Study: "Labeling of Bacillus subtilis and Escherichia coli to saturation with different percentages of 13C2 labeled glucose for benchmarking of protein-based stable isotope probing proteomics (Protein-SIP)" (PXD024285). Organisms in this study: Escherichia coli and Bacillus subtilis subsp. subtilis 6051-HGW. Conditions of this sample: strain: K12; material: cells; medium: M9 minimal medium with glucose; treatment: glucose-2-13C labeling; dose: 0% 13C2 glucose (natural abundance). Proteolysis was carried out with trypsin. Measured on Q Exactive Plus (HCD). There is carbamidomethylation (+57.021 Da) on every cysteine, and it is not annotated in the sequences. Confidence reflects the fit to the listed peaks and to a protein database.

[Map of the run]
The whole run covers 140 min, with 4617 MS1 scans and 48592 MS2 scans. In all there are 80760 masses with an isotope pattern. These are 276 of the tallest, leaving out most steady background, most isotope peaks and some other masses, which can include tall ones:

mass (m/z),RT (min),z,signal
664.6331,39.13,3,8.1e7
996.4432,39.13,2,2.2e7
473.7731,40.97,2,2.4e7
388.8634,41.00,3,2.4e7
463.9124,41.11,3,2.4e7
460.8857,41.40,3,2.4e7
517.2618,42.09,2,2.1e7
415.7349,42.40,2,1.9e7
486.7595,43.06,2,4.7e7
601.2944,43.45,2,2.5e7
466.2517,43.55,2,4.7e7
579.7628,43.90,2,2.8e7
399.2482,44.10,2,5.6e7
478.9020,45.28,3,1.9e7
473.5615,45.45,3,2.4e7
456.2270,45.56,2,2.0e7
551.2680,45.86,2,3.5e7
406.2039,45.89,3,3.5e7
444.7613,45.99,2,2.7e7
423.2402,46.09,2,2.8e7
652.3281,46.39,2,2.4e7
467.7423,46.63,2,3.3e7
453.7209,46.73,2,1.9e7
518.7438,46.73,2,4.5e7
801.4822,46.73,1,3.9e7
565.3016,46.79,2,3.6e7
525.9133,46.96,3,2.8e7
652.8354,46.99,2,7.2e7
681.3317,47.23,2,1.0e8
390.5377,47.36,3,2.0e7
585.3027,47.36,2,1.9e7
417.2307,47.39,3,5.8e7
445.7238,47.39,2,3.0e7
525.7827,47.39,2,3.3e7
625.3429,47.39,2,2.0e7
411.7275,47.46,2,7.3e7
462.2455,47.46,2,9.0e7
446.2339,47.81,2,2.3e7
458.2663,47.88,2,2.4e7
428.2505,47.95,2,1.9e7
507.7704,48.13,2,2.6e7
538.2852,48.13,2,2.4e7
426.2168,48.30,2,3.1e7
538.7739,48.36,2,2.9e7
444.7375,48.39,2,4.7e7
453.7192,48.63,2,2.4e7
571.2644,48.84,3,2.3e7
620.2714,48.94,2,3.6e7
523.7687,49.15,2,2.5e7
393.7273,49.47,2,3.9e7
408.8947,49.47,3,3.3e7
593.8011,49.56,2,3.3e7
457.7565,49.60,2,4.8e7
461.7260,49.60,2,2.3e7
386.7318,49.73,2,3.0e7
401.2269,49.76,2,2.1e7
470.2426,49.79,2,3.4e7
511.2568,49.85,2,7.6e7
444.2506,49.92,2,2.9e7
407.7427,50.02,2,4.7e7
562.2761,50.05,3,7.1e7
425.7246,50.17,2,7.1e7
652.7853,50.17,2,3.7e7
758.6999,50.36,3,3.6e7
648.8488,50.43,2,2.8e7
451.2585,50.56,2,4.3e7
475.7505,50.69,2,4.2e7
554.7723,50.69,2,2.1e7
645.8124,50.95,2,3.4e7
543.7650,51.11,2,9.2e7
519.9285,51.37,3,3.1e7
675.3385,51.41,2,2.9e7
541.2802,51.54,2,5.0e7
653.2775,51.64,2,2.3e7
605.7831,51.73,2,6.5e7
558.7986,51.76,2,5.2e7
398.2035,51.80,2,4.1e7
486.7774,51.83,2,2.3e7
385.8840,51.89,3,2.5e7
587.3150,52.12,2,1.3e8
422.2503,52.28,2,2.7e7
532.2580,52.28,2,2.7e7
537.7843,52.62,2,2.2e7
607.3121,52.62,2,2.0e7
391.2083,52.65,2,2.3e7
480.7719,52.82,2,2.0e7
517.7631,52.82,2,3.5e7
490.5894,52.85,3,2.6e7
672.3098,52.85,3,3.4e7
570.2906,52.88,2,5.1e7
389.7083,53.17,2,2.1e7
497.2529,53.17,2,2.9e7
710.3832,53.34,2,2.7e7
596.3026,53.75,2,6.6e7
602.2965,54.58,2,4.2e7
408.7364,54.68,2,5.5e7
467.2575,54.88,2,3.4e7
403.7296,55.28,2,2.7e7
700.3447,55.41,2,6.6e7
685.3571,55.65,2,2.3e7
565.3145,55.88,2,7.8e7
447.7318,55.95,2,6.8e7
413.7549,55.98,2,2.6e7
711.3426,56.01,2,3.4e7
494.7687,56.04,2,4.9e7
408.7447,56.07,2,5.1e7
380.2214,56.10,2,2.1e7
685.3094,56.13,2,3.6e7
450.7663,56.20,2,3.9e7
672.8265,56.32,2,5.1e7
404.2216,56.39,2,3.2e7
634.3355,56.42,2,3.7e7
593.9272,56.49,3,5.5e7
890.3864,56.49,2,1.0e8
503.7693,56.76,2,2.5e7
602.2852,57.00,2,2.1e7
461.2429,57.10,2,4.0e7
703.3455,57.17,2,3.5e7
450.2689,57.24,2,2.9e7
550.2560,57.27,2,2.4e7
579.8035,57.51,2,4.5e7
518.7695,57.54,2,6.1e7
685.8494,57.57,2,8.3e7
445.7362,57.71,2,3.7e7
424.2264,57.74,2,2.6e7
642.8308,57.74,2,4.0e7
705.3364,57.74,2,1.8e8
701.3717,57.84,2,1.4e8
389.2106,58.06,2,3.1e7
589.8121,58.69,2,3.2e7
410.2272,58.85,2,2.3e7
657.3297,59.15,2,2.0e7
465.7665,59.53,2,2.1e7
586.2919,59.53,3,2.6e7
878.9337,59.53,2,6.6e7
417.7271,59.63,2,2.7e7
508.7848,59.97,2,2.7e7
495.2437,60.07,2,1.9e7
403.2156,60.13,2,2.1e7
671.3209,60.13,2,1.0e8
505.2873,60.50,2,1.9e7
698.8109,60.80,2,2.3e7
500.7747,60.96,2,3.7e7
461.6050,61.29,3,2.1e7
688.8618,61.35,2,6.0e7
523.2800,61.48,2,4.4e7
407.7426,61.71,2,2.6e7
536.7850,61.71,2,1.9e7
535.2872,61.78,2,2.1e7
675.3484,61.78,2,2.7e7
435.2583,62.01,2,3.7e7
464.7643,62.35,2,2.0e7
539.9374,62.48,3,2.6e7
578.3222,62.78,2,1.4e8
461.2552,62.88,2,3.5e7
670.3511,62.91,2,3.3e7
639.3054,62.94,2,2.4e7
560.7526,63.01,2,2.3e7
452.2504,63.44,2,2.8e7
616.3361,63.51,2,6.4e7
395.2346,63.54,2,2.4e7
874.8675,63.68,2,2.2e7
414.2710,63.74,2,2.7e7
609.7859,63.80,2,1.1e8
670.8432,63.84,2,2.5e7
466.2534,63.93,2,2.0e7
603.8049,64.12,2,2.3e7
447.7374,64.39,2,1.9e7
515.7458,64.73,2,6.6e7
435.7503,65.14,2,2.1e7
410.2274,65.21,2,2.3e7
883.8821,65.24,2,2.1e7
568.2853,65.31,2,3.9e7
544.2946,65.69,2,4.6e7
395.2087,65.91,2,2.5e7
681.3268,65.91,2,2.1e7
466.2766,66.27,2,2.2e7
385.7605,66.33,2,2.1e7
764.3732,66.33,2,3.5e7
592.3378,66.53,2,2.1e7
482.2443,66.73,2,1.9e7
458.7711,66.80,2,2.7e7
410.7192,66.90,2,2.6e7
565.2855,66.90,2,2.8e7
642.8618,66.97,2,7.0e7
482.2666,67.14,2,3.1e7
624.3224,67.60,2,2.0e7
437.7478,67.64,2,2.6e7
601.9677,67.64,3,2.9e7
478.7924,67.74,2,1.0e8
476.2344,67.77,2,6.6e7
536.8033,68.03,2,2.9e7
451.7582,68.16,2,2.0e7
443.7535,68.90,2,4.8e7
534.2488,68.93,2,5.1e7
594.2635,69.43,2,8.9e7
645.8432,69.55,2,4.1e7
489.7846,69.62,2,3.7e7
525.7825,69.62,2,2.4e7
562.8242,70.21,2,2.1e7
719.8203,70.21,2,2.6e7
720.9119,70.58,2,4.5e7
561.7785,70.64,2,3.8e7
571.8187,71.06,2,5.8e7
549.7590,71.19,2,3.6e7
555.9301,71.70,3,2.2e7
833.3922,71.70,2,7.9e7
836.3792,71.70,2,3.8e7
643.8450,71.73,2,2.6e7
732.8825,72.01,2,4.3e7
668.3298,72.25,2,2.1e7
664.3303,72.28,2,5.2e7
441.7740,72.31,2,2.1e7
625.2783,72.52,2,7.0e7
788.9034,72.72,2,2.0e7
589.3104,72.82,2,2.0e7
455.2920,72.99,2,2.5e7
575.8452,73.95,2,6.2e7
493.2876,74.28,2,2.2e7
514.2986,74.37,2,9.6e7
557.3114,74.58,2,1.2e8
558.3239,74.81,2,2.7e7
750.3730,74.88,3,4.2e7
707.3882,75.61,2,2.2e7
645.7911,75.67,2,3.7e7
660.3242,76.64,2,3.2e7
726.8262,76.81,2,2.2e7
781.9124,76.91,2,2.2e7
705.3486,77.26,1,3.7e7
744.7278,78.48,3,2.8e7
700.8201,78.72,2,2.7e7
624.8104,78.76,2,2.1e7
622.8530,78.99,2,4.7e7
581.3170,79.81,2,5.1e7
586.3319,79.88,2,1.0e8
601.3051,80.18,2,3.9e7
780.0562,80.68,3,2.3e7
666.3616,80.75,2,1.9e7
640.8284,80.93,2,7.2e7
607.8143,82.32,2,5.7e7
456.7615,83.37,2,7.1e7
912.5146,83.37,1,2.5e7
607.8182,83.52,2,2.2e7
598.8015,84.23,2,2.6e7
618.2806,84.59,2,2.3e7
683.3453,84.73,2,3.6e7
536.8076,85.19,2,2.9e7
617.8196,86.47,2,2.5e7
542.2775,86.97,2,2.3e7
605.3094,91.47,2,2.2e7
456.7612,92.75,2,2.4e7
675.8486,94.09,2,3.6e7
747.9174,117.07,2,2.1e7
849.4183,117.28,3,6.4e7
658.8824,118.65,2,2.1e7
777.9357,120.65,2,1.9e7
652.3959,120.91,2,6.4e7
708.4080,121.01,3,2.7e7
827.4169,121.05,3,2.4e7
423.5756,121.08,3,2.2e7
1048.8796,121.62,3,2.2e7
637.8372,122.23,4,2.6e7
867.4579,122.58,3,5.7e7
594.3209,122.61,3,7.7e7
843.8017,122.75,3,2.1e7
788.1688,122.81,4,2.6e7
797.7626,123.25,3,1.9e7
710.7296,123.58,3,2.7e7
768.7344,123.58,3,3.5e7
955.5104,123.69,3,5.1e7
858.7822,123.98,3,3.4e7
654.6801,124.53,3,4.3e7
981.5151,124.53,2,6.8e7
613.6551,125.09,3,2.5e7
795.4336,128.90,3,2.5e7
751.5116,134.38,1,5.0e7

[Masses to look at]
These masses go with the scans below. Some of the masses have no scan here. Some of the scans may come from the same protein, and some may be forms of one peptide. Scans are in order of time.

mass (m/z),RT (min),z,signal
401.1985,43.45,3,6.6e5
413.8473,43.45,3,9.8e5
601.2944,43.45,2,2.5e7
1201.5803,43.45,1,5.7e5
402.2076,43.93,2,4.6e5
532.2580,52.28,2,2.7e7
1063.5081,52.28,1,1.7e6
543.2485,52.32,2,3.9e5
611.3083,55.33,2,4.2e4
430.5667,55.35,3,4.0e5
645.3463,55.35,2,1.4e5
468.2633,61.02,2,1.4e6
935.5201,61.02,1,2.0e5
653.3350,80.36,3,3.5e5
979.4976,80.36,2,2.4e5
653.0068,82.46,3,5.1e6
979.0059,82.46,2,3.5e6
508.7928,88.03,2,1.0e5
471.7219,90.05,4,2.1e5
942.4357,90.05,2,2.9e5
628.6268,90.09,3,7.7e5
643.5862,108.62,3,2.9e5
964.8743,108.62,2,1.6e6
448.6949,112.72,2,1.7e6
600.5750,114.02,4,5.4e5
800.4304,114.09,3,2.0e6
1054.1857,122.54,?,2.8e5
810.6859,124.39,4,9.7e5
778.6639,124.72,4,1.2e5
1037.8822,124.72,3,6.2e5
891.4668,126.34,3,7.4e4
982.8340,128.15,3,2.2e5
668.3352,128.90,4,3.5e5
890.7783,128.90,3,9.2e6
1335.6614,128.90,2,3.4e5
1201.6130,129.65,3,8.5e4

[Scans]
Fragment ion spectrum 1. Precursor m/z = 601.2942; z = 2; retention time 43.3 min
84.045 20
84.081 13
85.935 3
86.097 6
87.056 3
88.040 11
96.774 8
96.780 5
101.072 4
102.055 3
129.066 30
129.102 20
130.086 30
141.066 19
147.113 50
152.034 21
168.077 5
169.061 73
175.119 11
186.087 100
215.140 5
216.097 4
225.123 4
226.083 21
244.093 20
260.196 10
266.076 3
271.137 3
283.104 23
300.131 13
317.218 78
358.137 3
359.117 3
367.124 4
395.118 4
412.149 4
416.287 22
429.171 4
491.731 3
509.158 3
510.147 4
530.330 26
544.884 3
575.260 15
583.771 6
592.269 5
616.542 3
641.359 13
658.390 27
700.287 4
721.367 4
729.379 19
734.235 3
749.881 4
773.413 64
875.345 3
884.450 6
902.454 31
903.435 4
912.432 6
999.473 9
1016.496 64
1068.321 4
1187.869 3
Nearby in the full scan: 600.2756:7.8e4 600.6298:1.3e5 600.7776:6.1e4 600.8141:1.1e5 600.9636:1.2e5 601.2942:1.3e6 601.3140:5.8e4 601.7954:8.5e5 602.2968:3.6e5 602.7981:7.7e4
Putative IDs:
#1 GQNEDQNVGIK, probability 99%
Ions assigned: {"imm. E-H2O": 84.045, "imm. K-NH3": 84.081, "imm. L/I": 86.097, "imm. N": 87.056, "imm. D": 88.040, "imm. Q": 101.072, "imm. E": 102.055, "y1-H2O": 129.102, "y1-NH3": 130.086, "y1": 147.113, "b2-H2O": 168.077, "b2-NH3": 169.061, "b2": 186.087, "internal NE-CO": 216.097, "internal NE-H2O": 226.083, "internal NE": 244.093, "y2": 260.196, "b3-NH3": 283.104, "b3": 300.131, "y3": 317.218, "internal DQN": 358.137, "internal NED": 359.117, "b4-NH3": 412.149, "y4": 416.287, "b4": 429.171, "y5": 530.330, "y6-NH3": 641.359, "y6": 658.390, "y7": 773.413, "y8-H2O": 884.450, "y8": 902.454, "y9-NH3": 999.473, "y9": 1016.496}

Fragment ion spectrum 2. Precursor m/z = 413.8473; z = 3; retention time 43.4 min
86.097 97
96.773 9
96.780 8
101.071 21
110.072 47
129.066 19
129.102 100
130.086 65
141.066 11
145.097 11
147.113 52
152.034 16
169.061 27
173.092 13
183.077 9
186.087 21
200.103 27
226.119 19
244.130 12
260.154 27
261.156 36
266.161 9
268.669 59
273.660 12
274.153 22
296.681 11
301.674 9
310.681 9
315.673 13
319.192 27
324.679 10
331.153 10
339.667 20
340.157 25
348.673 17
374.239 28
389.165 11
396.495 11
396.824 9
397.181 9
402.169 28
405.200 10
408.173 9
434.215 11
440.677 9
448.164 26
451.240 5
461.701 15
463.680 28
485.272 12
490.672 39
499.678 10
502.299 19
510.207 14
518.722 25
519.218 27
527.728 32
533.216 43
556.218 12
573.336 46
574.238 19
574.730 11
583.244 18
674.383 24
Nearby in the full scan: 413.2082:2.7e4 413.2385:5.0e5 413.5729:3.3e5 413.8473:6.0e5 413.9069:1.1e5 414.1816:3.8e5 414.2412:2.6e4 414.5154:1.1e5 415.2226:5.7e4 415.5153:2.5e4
Putative IDs: no peptide assigned

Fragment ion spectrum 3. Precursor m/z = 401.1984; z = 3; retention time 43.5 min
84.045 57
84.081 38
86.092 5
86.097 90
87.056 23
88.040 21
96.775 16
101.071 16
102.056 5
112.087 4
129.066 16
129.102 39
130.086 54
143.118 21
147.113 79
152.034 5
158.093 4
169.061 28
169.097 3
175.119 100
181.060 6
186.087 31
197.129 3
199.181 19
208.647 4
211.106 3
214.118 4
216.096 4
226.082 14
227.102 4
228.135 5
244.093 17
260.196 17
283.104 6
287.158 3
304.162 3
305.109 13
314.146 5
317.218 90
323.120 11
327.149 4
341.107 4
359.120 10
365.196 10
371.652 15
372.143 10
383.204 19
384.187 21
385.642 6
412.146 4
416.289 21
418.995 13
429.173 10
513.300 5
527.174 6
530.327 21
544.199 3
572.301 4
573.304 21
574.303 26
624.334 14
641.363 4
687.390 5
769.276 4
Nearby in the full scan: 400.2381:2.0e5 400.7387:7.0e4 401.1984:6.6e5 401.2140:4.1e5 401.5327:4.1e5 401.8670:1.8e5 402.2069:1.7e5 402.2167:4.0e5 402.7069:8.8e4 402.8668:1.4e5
The same neutral mass as scan 1, at another charge and at about the same time. The peaks in common include scan 1's b2, b4, y1, y2, y3, y4 and y5.
Putative IDs:
#1 GQNEDQNVGIK, probability 99%
Ions assigned: {"imm. E-H2O": 84.045, "imm. K-NH3": 84.081, "imm. L/I": 86.097, "imm. N": 87.056, "imm. D": 88.040, "imm. Q": 101.071, "imm. E": 102.056, "y1-H2O": 129.102, "y1-NH3": 130.086, "y1": 147.113, "a2": 158.093, "b2-NH3": 169.061, "b2": 186.087, "y4++": 208.647, "internal NV": 214.118, "internal NE-CO": 216.096, "internal NE-H2O": 226.082, "internal NE": 244.093, "y2": 260.196, "b3-NH3": 283.104, "y3": 317.218, "internal NED-H2O": 341.107, "internal NED": 359.120, "b4-NH3": 412.146, "y4": 416.289, "b4": 429.173, "y5-NH3": 513.300, "b5-NH3": 527.174, "y5": 530.327, "b5": 544.199, "y6-NH3": 641.363, "b7-NH3": 769.276}

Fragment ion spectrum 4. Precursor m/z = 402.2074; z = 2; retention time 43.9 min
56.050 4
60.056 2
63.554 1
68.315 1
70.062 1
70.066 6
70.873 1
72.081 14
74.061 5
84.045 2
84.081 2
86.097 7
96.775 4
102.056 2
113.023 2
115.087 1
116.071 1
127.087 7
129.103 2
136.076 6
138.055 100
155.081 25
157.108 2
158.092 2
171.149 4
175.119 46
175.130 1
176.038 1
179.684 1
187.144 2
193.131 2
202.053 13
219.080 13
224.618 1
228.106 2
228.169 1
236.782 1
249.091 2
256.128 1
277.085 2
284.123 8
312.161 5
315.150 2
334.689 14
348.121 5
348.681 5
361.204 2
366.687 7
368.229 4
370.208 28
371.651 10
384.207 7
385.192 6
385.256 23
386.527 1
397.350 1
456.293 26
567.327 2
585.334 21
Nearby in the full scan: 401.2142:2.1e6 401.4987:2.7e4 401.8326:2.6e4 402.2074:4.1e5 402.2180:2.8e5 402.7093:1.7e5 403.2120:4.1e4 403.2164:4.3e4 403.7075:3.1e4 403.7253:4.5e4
Putative IDs:
#1 AM(ox)EAPLR, probability 99%
Ions assigned: {"imm. P": 70.066, "imm. E-H2O": 84.045, "imm. L/I": 86.097, "imm. E": 102.056, "b2-CH4SO": 155.081, "y1-H2O": 157.108, "y1-NH3": 158.092, "y1": 175.119, "b2": 219.080, "b3-CH4SO": 284.123, "y6-CH4SO++": 334.689, "b3": 348.121, "y6++": 366.687, "y3-NH3": 368.229, "precursor-CH4SO++": 370.208, "y3": 385.256, "y4": 456.293, "y5-H2O": 567.327, "y5": 585.334}

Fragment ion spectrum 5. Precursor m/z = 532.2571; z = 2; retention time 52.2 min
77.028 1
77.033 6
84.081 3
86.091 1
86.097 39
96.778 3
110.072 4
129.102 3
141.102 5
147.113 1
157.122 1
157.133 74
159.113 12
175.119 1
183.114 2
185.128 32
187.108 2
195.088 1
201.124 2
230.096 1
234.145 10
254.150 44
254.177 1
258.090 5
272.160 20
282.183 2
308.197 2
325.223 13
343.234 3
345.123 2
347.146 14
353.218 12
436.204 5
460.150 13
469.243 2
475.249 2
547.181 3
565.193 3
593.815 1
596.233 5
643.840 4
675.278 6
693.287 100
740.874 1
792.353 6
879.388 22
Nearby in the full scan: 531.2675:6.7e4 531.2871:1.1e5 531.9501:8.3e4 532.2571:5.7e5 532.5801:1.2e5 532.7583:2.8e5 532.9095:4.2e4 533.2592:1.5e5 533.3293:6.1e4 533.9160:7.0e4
Putative IDs:
#1 ALSVPCSDSK, probability 99%
Ions assigned: {"imm. K-NH3": 84.081, "imm. L/I": 86.097, "y1-H2O": 129.102, "y1": 147.113, "a2": 157.133, "internal SV-CO": 159.113, "internal LS-H2O": 183.114, "b2": 185.128, "internal SV": 187.108, "internal LS": 201.124, "internal PC-CO": 230.096, "y2": 234.145, "b3-H2O": 254.150, "internal PC": 258.090, "b3": 272.160, "internal PCS": 345.123, "y6++": 347.146, "b4-H2O": 353.218, "y4": 436.204, "internal PCSD": 460.150, "internal PCSDS": 547.181, "y5": 596.233, "y6-H2O": 675.278, "y6": 693.287, "y7": 792.353, "y8": 879.388}

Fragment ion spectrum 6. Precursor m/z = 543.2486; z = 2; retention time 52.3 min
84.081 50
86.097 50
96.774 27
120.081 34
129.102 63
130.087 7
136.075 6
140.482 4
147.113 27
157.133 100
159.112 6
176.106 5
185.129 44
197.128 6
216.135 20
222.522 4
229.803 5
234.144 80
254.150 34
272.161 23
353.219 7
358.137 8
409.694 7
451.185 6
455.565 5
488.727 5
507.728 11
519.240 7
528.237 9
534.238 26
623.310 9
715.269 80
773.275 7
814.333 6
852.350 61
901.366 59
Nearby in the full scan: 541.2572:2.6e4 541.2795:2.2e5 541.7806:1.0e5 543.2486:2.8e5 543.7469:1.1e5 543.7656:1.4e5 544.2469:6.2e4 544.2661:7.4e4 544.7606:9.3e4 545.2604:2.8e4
Against scan 5, the neutral mass is about 21.98 Da heavier. Shared peaks include scan 5's b2, b3, y1 and y2. Moved by the same mass, divided by the ion's charge: that scan's y6 to 715.269, y6++ to 358.137, y7 to 814.333, y8 to 901.366.
Putative IDs:
#1 ALSVPCSDSK, carrying a sodium ion in place of a proton (+21.982 Da) at an undetermined site, probability 90%
Ions assigned: {"imm. K-NH3": 84.081, "imm. L/I": 86.097, "y1-H2O": 129.102, "y1-NH3": 130.087, "y1": 147.113, "a2": 157.133, "b2": 185.129, "internal VP": 197.128, "y2-H2O": 216.135, "y2": 234.144, "b3-H2O": 254.150, "b3": 272.161, "b4-H2O": 353.219, "y6++": 358.137, "y8++": 451.185, "y9++": 507.728, "precursor-H2O++": 534.238, "y6": 715.269, "y7": 814.333, "b8": 852.350, "y8": 901.366}

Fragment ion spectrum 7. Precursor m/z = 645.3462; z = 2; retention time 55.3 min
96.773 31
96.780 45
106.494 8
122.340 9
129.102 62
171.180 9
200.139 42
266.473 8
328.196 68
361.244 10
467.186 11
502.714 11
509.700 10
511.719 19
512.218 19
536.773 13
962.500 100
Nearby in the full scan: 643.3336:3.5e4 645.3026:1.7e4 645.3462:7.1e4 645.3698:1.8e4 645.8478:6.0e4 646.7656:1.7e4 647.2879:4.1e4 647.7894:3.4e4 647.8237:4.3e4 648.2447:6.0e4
Putative IDs:
#1 AKQPGLDFQSAK, probability 90%
Ions assigned: {"y1-H2O": 129.102, "b2": 200.139, "b3": 328.196, "b10++": 536.773, "y9": 962.500}

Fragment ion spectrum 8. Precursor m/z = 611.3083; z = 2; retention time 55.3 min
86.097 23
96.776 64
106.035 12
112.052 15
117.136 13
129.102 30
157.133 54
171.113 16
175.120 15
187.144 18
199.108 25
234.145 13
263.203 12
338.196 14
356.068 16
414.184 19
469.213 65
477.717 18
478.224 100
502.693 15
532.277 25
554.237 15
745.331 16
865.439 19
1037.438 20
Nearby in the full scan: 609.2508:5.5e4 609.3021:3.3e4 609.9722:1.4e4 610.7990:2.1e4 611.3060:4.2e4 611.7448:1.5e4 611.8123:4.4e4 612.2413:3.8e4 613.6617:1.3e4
Putative IDs: none found

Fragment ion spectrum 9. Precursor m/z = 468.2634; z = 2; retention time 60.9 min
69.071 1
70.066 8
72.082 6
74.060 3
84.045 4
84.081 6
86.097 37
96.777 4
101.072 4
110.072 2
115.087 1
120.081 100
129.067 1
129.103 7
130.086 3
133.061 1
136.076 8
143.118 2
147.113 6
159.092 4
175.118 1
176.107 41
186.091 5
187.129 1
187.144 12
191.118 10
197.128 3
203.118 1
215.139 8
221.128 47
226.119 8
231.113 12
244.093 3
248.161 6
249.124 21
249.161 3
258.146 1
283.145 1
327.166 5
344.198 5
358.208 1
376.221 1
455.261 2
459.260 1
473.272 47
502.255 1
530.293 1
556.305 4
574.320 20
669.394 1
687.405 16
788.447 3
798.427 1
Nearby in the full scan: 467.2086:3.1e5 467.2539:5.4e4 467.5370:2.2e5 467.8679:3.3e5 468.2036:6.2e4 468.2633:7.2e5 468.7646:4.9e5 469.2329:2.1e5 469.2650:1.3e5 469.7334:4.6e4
Putative IDs:
#1 FTITPQTK, probability 99%
Ions assigned: {"imm. P": 70.066, "imm. T": 74.060, "imm. Q-NH3": 84.045, "imm. K-NH3": 84.081, "imm. L/I": 86.097, "imm. Q": 101.072, "imm. F": 120.081, "y1-H2O": 129.103, "y1-NH3": 130.086, "y1": 147.113, "internal TI-CO": 187.144, "internal TI-H2O": 197.128, "internal TI": 215.139, "a2": 221.128, "internal PQ": 226.119, "b2-H2O": 231.113, "y2": 248.161, "b2": 249.124, "internal TPQ": 327.166, "b3-H2O": 344.198, "y3-H2O": 358.208, "y3": 376.221, "y4-H2O": 455.261, "precursor-H2O++": 459.260, "y4": 473.272, "y5-H2O": 556.305, "y5": 574.320, "y6-H2O": 669.394, "y6": 687.405, "y7": 788.447}

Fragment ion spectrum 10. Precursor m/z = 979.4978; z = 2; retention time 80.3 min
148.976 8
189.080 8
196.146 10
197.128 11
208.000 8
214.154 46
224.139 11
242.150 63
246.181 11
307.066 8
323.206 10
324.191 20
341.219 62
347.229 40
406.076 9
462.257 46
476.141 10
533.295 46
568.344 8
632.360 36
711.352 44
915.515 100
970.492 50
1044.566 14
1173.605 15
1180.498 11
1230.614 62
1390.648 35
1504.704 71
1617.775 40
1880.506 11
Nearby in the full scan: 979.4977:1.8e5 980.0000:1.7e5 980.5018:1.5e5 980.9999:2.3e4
Putative IDs:
#1 QIVLNCGEEPSVVAN(deam)TVK, probability 99%
Ions assigned: {"a2": 214.154, "b2-H2O": 224.139, "b2": 242.150, "y2": 246.181, "b3-H2O": 323.206, "b3-NH3": 324.191, "b3": 341.219, "y3": 347.229, "y4": 462.257, "internal CGEE": 476.141, "y5": 533.295, "b5": 568.344, "y6": 632.360, "b6-NH3": 711.352, "y9": 915.515, "precursor-H2O++": 970.492, "y10": 1044.566, "y11": 1173.605, "y12": 1230.614, "y13": 1390.648, "y14": 1504.704, "y15": 1617.775}

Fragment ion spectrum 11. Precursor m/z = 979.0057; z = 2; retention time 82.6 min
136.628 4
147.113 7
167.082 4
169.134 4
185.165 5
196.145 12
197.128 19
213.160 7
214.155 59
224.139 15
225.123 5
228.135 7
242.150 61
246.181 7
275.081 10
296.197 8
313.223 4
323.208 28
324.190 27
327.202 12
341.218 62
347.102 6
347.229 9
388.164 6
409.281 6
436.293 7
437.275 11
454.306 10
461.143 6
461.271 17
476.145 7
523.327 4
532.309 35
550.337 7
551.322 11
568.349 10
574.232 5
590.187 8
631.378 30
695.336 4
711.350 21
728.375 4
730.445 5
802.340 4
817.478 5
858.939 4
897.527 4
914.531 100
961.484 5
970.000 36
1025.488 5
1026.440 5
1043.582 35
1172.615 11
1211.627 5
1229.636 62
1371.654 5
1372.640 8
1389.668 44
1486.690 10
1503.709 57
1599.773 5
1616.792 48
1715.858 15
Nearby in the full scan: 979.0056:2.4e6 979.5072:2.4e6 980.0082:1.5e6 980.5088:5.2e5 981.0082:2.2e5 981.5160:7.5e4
Compared with scan 10, the neutral mass is about 0.98 Da lighter. Shared peaks include that scan's b2, b3, b5, y2 and y3. Moved by the same mass: scan 10's y4 to 461.271, y5 to 532.309, y6 to 631.378, y9 to 914.531, y10 to 1043.582.
Putative IDs:
#1 QIVLNCGEEPSVVANTVK, probability 99%
Ions assigned: {"y1": 147.113, "internal IV-CO": 185.165, "internal IV": 213.160, "a2": 214.155, "b2-H2O": 224.139, "b2-NH3": 225.123, "internal LN": 228.135, "b2": 242.150, "y2": 246.181, "internal NC": 275.081, "a3": 313.223, "b3-H2O": 323.208, "b3-NH3": 324.190, "internal VLN": 327.202, "b3": 341.218, "internal CGE": 347.102, "y3": 347.229, "internal LNC": 388.164, "b4-H2O": 436.293, "b4-NH3": 437.275, "b4": 454.306, "internal NCGE": 461.143, "y4": 461.271, "internal CGEE": 476.145, "y5": 532.309, "b5-H2O": 550.337, "b5-NH3": 551.322, "b5": 568.349, "y6": 631.378, "y13++": 695.336, "b6-NH3": 711.350, "b6": 728.375, "y7": 730.445, "y8": 817.478, "y9": 914.531, "precursor-H2O++": 970.000, "y10": 1043.582, "y11": 1172.615, "y12-H2O": 1211.627, "y12": 1229.636, "y13-H2O": 1371.654, "y13-NH3": 1372.640, "y13": 1389.668, "y14-NH3": 1486.690, "y14": 1503.709, "y15-NH3": 1599.773, "y15": 1616.792, "y16": 1715.858}

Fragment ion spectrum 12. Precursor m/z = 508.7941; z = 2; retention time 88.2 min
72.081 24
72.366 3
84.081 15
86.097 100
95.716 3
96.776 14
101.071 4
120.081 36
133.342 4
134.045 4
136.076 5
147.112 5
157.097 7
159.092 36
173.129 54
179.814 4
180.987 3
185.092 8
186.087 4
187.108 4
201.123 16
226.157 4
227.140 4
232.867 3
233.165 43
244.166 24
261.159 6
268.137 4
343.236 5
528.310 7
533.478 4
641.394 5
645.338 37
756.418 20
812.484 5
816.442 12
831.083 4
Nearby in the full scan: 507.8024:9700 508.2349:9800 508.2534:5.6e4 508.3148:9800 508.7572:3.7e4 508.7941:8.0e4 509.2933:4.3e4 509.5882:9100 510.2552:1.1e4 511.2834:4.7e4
Putative IDs:
#1 LFDLGQVPK, probability 99%
Ions assigned: {"imm. V": 72.081, "imm. K-NH3": 84.081, "imm. L/I": 86.097, "imm. Q": 101.071, "imm. F": 120.081, "y1": 147.112, "internal GQ": 186.087, "y2-NH3": 227.140, "a2": 233.165, "y2": 244.166, "b2": 261.159, "y3": 343.236, "y5": 528.310, "y6": 641.394, "y7": 756.418}

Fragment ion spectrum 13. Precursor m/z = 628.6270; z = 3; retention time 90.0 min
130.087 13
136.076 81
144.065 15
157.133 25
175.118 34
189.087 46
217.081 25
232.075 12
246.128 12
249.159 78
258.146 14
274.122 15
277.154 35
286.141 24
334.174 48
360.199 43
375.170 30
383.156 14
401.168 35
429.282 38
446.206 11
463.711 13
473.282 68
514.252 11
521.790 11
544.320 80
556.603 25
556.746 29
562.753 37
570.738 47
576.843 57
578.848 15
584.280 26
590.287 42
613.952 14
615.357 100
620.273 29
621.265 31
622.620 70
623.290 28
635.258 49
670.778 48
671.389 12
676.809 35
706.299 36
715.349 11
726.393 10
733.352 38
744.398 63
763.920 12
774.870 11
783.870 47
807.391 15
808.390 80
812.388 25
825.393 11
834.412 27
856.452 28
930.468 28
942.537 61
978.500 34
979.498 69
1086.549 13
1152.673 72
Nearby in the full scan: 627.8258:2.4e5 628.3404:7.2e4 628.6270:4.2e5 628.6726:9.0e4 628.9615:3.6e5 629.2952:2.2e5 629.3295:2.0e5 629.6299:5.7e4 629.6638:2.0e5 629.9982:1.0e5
Putative IDs:
#1 DTTTIIDGVGEEAAIQGR and a calcium ion in place of two protons (+37.947 Da), position not fixed by the fragments, probability 90%
Ions assigned: {"y1": 175.118, "a2": 189.087, "b2": 217.081, "internal VGE": 286.141, "y3": 360.199, "b4-H2O": 401.168, "y4": 473.282, "b5-H2O": 514.252, "y5": 544.320, "y16+++": 556.603, "y17+++": 590.287, "y6": 615.357, "y12++": 620.273, "precursor-H2O+++": 622.620, "y13++": 676.809, "y7-H2O": 726.393, "y14++": 733.352, "y7": 744.398, "y15-H2O++": 774.870, "y15++": 783.870, "y16-H2O++": 825.393, "y9": 930.468, "y11": 1086.549}

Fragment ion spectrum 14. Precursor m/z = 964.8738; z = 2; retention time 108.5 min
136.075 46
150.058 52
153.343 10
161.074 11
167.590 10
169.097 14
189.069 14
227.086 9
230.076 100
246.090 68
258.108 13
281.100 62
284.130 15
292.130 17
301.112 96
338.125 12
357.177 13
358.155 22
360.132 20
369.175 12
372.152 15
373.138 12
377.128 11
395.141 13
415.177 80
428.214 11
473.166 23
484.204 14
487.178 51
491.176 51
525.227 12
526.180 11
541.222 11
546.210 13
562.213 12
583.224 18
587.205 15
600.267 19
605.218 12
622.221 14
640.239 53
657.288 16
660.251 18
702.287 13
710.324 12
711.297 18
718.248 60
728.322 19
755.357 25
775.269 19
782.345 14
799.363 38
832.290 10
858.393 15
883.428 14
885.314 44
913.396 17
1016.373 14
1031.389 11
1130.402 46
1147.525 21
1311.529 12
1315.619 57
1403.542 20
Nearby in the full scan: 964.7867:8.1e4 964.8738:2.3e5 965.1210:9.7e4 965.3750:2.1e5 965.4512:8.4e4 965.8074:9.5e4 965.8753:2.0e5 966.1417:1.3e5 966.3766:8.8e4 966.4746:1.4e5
Putative IDs:
#1 NDAADLGAAGGMGGMGGMGGMM, probability 99%
Ions assigned: {"y1": 150.058, "internal GM-CO": 161.074, "internal GM": 189.069, "b2": 230.076, "internal GGM": 246.090, "internal DAA": 258.108, "y2": 281.100, "b3": 301.112, "y3": 338.125, "internal ADLG": 357.177, "b4": 372.152, "internal DAAD": 373.138, "y4": 395.141, "b5": 487.178, "y5": 526.180, "b6": 600.267, "b7": 657.288, "b8-H2O": 710.324, "b8-NH3": 711.297, "b8": 728.322, "b9-NH3": 782.345, "b9": 799.363, "y10": 885.314, "b11": 913.396, "y13": 1130.402, "b17": 1403.542}

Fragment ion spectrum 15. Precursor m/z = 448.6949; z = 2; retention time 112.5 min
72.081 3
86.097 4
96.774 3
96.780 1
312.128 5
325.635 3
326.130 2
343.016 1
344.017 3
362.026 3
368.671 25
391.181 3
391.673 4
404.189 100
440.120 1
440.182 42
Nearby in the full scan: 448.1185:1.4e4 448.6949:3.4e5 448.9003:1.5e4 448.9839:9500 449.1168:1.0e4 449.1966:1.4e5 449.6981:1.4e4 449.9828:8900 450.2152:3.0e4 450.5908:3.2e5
Putative IDs: unidentified

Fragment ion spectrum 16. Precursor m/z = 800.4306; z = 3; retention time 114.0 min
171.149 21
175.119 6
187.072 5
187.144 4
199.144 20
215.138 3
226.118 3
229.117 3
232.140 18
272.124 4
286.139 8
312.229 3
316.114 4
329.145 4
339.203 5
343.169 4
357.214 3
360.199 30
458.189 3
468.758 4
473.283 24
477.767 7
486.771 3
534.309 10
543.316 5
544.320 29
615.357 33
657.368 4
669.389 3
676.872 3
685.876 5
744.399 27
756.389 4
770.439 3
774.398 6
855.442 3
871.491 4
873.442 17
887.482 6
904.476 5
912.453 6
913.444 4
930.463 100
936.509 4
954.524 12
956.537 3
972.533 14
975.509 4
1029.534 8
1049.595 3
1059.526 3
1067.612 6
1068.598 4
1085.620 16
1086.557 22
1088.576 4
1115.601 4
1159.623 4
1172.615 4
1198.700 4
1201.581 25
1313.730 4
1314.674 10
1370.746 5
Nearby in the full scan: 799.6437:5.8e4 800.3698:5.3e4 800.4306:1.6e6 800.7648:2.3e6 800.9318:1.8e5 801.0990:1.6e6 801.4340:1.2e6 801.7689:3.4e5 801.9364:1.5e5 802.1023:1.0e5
Against scan 13, this peptide measures about 515.41 Da heavier. Shared peaks include that scan's y1, y3, y4, y5, y6, y7, y9 and y11.
Putative IDs:
#1 VVINKDTTTIIDGVGEEAAIQGR, probability 99%
Ions assigned: {"a2": 171.149, "y1": 175.119, "internal GE": 187.072, "internal TI-CO": 187.144, "b2": 199.144, "internal TI": 215.138, "internal ID": 229.117, "y2": 232.140, "internal DGV": 272.124, "internal IDG": 286.139, "b3": 312.229, "internal GEE": 316.114, "internal DGVG": 329.145, "y3-NH3": 343.169, "y3": 360.199, "y4": 473.283, "b9-H2O++": 477.767, "b9++": 486.771, "b10-H2O++": 534.309, "b10++": 543.316, "y5": 544.320, "y6": 615.357, "b12++": 657.368, "b6": 669.389, "b13-H2O++": 676.872, "b13++": 685.876, "y7": 744.399, "y15-NH3++": 756.389, "b7": 770.439, "b8": 871.491, "y8": 873.442, "y9-H2O": 912.453, "y9-NH3": 913.444, "y9": 930.463, "b9-H2O": 954.524, "b9": 972.533, "y10": 1029.534, "b10-H2O": 1067.612, "b10-NH3": 1068.598, "b10": 1085.620, "y11": 1086.557, "b11": 1198.700, "y12": 1201.581, "b12": 1313.730, "y13": 1314.674, "b13": 1370.746}

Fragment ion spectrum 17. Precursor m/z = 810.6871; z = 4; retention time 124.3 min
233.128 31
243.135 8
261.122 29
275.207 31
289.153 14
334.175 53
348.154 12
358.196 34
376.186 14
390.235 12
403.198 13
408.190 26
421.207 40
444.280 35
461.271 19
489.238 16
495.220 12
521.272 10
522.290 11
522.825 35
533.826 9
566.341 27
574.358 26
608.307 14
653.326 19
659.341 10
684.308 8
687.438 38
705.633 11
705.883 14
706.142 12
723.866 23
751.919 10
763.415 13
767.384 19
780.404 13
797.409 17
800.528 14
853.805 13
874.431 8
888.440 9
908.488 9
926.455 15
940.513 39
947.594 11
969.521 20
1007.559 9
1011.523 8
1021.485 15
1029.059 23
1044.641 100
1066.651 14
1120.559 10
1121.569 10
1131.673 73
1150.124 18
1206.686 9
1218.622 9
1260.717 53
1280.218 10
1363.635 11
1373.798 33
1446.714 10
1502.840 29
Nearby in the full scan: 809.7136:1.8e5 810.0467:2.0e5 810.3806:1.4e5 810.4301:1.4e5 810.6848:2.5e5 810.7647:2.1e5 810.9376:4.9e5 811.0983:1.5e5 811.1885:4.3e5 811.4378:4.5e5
Putative IDs:
#1 GYLSPYFINKPETGAVELESPFILLADKK, probability 99%
Ions assigned: {"internal PY-CO": 233.128, "internal EL": 243.135, "internal PY": 261.122, "y2": 275.207, "b3": 334.175, "internal SPY": 348.154, "y3": 390.235, "b4-H2O": 403.198, "internal PYF": 408.190, "b4": 421.207, "y4": 461.271, "internal SPYF": 495.220, "internal PYFI": 521.272, "y9++": 522.825, "y10++": 566.341, "y5": 574.358, "y6": 687.438, "y13++": 751.919, "internal PYFINK": 763.415, "y7": 800.528, "y23+++": 853.805, "y25+++": 940.513, "y8": 947.594, "y26+++": 969.521, "y19++": 1029.059, "y9": 1044.641, "y10": 1131.673, "y21++": 1150.124, "y11": 1260.717, "y23++": 1280.218, "y12": 1373.798, "y13": 1502.840}
Another precursor seems to contribute: RINTQCTFVENPLDALIPSLK (3+, m/z 810.43): y4 444.280, b8 1021.485, y10 1066.651, b9 1120.559, b11 1363.635

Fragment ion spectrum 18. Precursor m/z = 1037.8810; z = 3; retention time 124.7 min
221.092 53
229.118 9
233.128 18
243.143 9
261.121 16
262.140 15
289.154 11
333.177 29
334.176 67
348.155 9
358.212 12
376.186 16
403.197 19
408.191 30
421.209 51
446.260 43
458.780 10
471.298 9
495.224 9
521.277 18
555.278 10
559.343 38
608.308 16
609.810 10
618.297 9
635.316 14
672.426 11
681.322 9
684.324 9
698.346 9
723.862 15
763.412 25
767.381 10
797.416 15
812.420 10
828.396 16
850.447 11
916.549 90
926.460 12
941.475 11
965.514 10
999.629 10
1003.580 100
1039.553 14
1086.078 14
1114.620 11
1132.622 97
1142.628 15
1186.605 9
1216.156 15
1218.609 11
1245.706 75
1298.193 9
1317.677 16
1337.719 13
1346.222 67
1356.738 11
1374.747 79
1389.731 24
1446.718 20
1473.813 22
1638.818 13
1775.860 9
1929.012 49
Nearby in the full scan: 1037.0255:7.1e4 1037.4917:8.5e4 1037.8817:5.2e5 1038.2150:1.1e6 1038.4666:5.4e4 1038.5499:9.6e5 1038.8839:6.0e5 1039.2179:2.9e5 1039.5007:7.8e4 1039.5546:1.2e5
Relative to scan 17, this peptide measures about 128.10 Da lighter. Shared peaks include that scan's b3 and b4. Shifted by that mass: scan 17's y3 to 262.140 (y2 here), y4 to 333.177 (y3 here), y5 to 446.260 (y4 here), y6 to 559.343 (y5 here), y7 to 672.426 (y6 here).
Putative IDs:
#1 GYLSPYFINKPETGAVELESPFILLADK, probability 99%
Ions assigned: {"b2": 221.092, "internal VE": 229.118, "internal PY-CO": 233.128, "internal NK": 243.143, "internal PY": 261.121, "y2": 262.140, "y3": 333.177, "b3": 334.176, "internal SPY": 348.155, "internal PFI": 358.212, "b4-H2O": 403.197, "internal PYF": 408.191, "b4": 421.209, "y4": 446.260, "y8++": 458.780, "internal PFIL": 471.298, "internal SPYF": 495.224, "internal PYFI": 521.277, "internal PETGAV": 555.278, "y5": 559.343, "internal PYFIN": 635.316, "y6": 672.426, "b6": 681.322, "internal PYFINK": 763.412, "b7": 828.396, "y8": 916.549, "b8": 941.475, "y9": 1003.580, "y20++": 1086.078, "y10-H2O": 1114.620, "y10": 1132.622, "y21++": 1142.628, "y22++": 1216.156, "y11": 1245.706, "y24++": 1346.222, "y12-H2O": 1356.738, "y12": 1374.747, "y25++": 1389.731, "y13": 1473.813, "b15": 1638.818, "y18": 1929.012}

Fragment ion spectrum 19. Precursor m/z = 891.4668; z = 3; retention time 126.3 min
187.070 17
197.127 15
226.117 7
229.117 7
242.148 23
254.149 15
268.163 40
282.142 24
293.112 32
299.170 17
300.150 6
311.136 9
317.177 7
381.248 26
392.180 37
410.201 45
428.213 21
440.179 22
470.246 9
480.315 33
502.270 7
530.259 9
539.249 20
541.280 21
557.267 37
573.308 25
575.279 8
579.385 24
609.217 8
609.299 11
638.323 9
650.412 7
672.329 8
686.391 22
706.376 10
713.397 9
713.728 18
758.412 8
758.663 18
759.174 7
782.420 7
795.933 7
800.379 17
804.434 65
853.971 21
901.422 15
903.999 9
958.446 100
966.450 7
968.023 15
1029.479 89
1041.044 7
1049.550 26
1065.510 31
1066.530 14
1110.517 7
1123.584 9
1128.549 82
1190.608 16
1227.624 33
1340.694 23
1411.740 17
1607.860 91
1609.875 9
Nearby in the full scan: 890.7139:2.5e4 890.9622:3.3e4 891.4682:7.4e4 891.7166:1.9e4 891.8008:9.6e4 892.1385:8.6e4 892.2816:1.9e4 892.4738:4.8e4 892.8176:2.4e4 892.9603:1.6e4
Putative IDs:
#1 EGLQFYEVVPVALVVAGTQMATGHR, probability 99%
Ions assigned: {"b2": 187.070, "internal VP": 197.127, "internal EV": 229.117, "internal LQ": 242.148, "internal PVA": 268.163, "b3-H2O": 282.142, "internal YE": 293.112, "internal GLQ": 299.170, "b3": 300.150, "internal FY": 311.136, "internal PVAL": 381.248, "y7-NH3++": 392.180, "b4-H2O": 410.201, "b4": 428.213, "internal FYE": 440.179, "y4": 470.246, "internal PVALV": 480.315, "internal FYEV": 539.249, "y5": 541.280, "b5-H2O": 557.267, "b5": 575.279, "internal PVALVV": 579.385, "y6": 672.329, "y14++": 706.376, "y16-NH3++": 795.933, "y7": 800.379, "y16++": 804.434, "y17++": 853.971, "y8": 901.422, "y9": 958.446, "b8": 966.450, "y19++": 968.023, "y10": 1029.479, "y20-NH3++": 1041.044, "y20++": 1049.550, "b9": 1065.510, "y11": 1128.549, "y12": 1227.624, "y13": 1340.694, "y14": 1411.740, "y16": 1607.860}

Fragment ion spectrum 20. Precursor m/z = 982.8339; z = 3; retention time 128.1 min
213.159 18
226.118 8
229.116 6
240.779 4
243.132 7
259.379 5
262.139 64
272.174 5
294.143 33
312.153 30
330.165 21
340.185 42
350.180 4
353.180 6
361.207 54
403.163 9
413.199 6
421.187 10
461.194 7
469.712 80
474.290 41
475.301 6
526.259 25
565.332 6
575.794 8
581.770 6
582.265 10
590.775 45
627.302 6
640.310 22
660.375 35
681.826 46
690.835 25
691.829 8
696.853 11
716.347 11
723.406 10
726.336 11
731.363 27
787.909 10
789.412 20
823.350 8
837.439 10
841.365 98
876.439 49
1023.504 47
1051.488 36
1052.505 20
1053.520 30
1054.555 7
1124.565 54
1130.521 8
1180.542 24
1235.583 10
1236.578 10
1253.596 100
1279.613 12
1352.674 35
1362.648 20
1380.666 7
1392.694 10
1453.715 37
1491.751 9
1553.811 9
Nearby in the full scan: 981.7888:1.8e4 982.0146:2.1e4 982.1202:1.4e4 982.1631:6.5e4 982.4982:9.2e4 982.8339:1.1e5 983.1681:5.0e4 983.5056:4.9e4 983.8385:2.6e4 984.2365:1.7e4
Putative IDs: unknown

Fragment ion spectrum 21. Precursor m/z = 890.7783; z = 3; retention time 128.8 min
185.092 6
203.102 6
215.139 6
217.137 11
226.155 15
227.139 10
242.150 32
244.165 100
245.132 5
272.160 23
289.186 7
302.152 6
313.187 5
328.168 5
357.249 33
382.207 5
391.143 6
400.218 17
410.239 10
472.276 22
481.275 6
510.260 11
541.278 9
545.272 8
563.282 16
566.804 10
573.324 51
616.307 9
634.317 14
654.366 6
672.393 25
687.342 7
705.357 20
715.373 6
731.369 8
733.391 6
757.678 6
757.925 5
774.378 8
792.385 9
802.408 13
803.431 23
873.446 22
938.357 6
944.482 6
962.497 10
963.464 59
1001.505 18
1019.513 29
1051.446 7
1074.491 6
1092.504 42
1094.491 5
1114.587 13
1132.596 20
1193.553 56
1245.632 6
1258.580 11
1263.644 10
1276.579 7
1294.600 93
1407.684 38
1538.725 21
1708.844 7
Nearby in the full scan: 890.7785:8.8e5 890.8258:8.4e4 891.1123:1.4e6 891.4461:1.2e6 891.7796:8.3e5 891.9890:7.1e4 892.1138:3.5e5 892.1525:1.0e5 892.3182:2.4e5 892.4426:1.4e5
Putative IDs:
#1 SALQYAASVAGLMITTECMVTDLPK, probability 99%
Ions assigned: {"internal TT-H2O": 185.092, "internal TT": 203.102, "internal IT": 215.139, "internal LM-CO": 217.137, "y2-H2O": 226.155, "y2-NH3": 227.139, "internal LQ": 242.150, "y2": 244.165, "internal LM": 245.132, "b3": 272.160, "internal GLM": 302.152, "internal ALQ": 313.187, "y3": 357.249, "b4-H2O": 382.207, "b4": 400.218, "y4": 472.276, "b5-H2O": 545.272, "b5": 563.282, "y5": 573.324, "b6-H2O": 616.307, "b6": 634.317, "y6": 672.393, "b7-H2O": 687.342, "b7": 705.357, "b8-H2O": 774.378, "b8": 792.385, "y7": 803.431, "b9-H2O": 873.446, "b10-H2O": 944.482, "b10": 962.497, "y8": 963.464, "b11-H2O": 1001.505, "b11": 1019.513, "y9-H2O": 1074.491, "y9": 1092.504, "b12-H2O": 1114.587, "b12": 1132.596, "y10": 1193.553, "b13-H2O": 1245.632, "b13": 1263.644, "y11-H2O": 1276.579, "y11": 1294.600, "y12": 1407.684, "y13": 1538.725, "y15": 1708.844}

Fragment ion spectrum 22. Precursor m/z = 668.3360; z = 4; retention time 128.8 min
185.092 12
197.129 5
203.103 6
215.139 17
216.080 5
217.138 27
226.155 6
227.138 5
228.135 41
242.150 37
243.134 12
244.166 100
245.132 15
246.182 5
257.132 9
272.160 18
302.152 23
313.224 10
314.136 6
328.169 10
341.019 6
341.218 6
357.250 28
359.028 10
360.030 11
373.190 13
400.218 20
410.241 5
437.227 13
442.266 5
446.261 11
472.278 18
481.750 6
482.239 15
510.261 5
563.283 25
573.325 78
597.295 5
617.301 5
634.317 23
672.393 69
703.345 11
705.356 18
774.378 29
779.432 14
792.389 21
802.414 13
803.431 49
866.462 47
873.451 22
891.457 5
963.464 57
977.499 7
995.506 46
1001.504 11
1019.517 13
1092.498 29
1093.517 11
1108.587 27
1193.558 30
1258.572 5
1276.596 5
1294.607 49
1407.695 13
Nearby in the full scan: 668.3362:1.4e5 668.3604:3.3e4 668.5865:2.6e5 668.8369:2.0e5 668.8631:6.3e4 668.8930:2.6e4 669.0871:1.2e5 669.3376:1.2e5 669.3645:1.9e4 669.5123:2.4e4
The same neutral mass as scan 21, at another charge and at about the same time. Shared peaks include that scan's y5, y6, y7, y8, y9, y10, y11 and y12.
Putative IDs:
#1 SALQYAASVAGLMITTECMVTDLPK, probability 99%
Ions assigned: {"internal TT-H2O": 185.092, "internal IT-H2O": 197.129, "internal TT": 203.103, "internal IT": 215.139, "internal LM-CO": 217.138, "y2-H2O": 226.155, "y2-NH3": 227.138, "internal LQ": 242.150, "y2": 244.166, "internal LM": 245.132, "b3": 272.160, "internal GLM": 302.152, "y3": 357.250, "internal AGLM": 373.190, "b4": 400.218, "y4": 472.278, "y8++": 482.239, "b5": 563.283, "y5": 573.325, "b6": 634.317, "y6": 672.393, "b7": 705.356, "b8-H2O": 774.378, "b8": 792.389, "y7": 803.431, "b9-H2O": 873.451, "b9": 891.457, "y8": 963.464, "b11-H2O": 1001.504, "b11": 1019.517, "y9": 1092.498, "y10": 1193.558, "y11-H2O": 1276.596, "y11": 1294.607, "y12": 1407.695}
Another precursor seems to contribute: AGVLESSFVAEVK (2+, m/z 668.36): b3 228.135, y2 246.182, b4 341.218, y4 446.261, y7 779.432, y8 866.462, y9 995.506, y10 1108.587

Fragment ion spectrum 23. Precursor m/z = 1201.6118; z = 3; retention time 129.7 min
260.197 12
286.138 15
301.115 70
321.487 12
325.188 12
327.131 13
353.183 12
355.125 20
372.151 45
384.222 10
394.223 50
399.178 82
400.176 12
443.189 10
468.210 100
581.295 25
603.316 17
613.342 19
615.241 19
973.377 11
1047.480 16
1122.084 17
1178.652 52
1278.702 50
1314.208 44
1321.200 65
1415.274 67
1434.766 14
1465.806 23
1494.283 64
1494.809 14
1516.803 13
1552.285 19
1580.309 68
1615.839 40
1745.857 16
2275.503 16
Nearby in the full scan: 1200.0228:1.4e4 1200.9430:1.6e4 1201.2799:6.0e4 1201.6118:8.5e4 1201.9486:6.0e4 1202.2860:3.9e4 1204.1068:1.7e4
Putative IDs:
#1 ANDAAGDGTTTATVLAQAIITEGLKAVAAGMN(deam)PMDLK selected as M+1, probability 60%
#2 ANDAAGDGTTTATVLAQ(deam)AIITEGLKAVAAGMNPMDLK selected as M+1, probability 30%
Ions assigned for the leading candidate: {"y2": 260.197, "b3": 301.115, "b4-NH3": 355.125, "b4": 372.151, "internal LAQA": 384.222, "b5": 443.189, "y5": 603.316, "b7": 615.241, "y22++": 1122.084, "y23++": 1178.652, "y25++": 1278.702, "y26++": 1314.208, "y28++": 1415.274, "y29++": 1465.806, "y30++": 1494.283, "y15": 1516.803, "y32++": 1580.309, "y33++": 1615.839}

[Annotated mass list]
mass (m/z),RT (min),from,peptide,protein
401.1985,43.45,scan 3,GQNEDQNVGIK,groEL
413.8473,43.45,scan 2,not assigned,-
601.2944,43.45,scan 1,GQNEDQNVGIK,groEL
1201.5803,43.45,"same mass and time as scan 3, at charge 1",GQNEDQNVGIK,groEL
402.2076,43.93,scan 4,AM(ox)EAPLR,groEL
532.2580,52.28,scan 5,ALSVPCSDSK,groEL
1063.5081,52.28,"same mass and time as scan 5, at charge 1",ALSVPCSDSK,groEL
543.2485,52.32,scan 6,"ALSVPCSDSK, carrying a sodium ion in place of a proton (+21.982 Da) at an undetermined site",groEL
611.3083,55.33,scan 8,not assigned,-
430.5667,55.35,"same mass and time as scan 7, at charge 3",AKQPGLDFQSAK,secY
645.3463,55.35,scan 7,AKQPGLDFQSAK,secY
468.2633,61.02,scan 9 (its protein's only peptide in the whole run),FTITPQTK,cusF (rests on one peptide)
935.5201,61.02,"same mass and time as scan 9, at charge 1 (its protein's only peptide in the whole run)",FTITPQTK,cusF (rests on one peptide)
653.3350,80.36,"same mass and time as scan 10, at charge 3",QIVLNCGEEPSVVAN(deam)TVK,groEL
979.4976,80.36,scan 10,QIVLNCGEEPSVVAN(deam)TVK,groEL
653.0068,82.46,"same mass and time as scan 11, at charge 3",QIVLNCGEEPSVVANTVK,groEL
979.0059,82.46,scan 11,QIVLNCGEEPSVVANTVK,groEL
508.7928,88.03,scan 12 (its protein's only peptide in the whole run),LFDLGQVPK,cnu (rests on one peptide)
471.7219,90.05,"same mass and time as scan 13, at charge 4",DTTTIIDGVGEEAAIQGR + a calcium ion in place of two protons (+37.947 Da) (site open),groEL
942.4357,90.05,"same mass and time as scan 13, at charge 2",DTTTIIDGVGEEAAIQGR with a calcium ion in place of two protons (+37.947 Da) (unlocalised),groEL
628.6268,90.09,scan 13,"DTTTIIDGVGEEAAIQGR and a calcium ion in place of two protons (+37.947 Da), position not fixed by the fragments",groEL
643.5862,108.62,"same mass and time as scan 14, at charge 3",NDAADLGAAGGMGGMGGMGGMM,groEL
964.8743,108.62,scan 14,NDAADLGAAGGMGGMGGMGGMM,groEL
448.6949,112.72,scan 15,not assigned,-
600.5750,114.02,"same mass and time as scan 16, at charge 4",VVINKDTTTIIDGVGEEAAIQGR,groEL
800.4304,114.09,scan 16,VVINKDTTTIIDGVGEEAAIQGR,groEL
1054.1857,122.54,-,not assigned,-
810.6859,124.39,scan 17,GYLSPYFINKPETGAVELESPFILLADKK,groEL
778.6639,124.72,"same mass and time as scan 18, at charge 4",GYLSPYFINKPETGAVELESPFILLADK,groEL
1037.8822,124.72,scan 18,GYLSPYFINKPETGAVELESPFILLADK,groEL
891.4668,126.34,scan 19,EGLQFYEVVPVALVVAGTQMATGHR,ydcL
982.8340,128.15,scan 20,not assigned,-
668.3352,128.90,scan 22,SALQYAASVAGLMITTECMVTDLPK,groEL
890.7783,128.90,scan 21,SALQYAASVAGLMITTECMVTDLPK,groEL
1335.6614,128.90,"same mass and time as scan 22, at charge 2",SALQYAASVAGLMITTECMVTDLPK,groEL
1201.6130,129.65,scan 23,ANDAAGDGTTTATVLAQAIITEGLKAVAAGMN(deam)PMDLK selected as M+1 (uncertain),groEL

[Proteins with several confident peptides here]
- Scans 1, 3, 4, 5, 6, 10, 11, 13, 14, 16, 17, 18, 21, 22 and 23: 11 peptides of Chaperonin GroEL (groEL, P0A6F7). These scans cover residues 81-117, 133-142, 198-226, 323-345, 431-441, 446-470 and 502-548 of its 548 residues.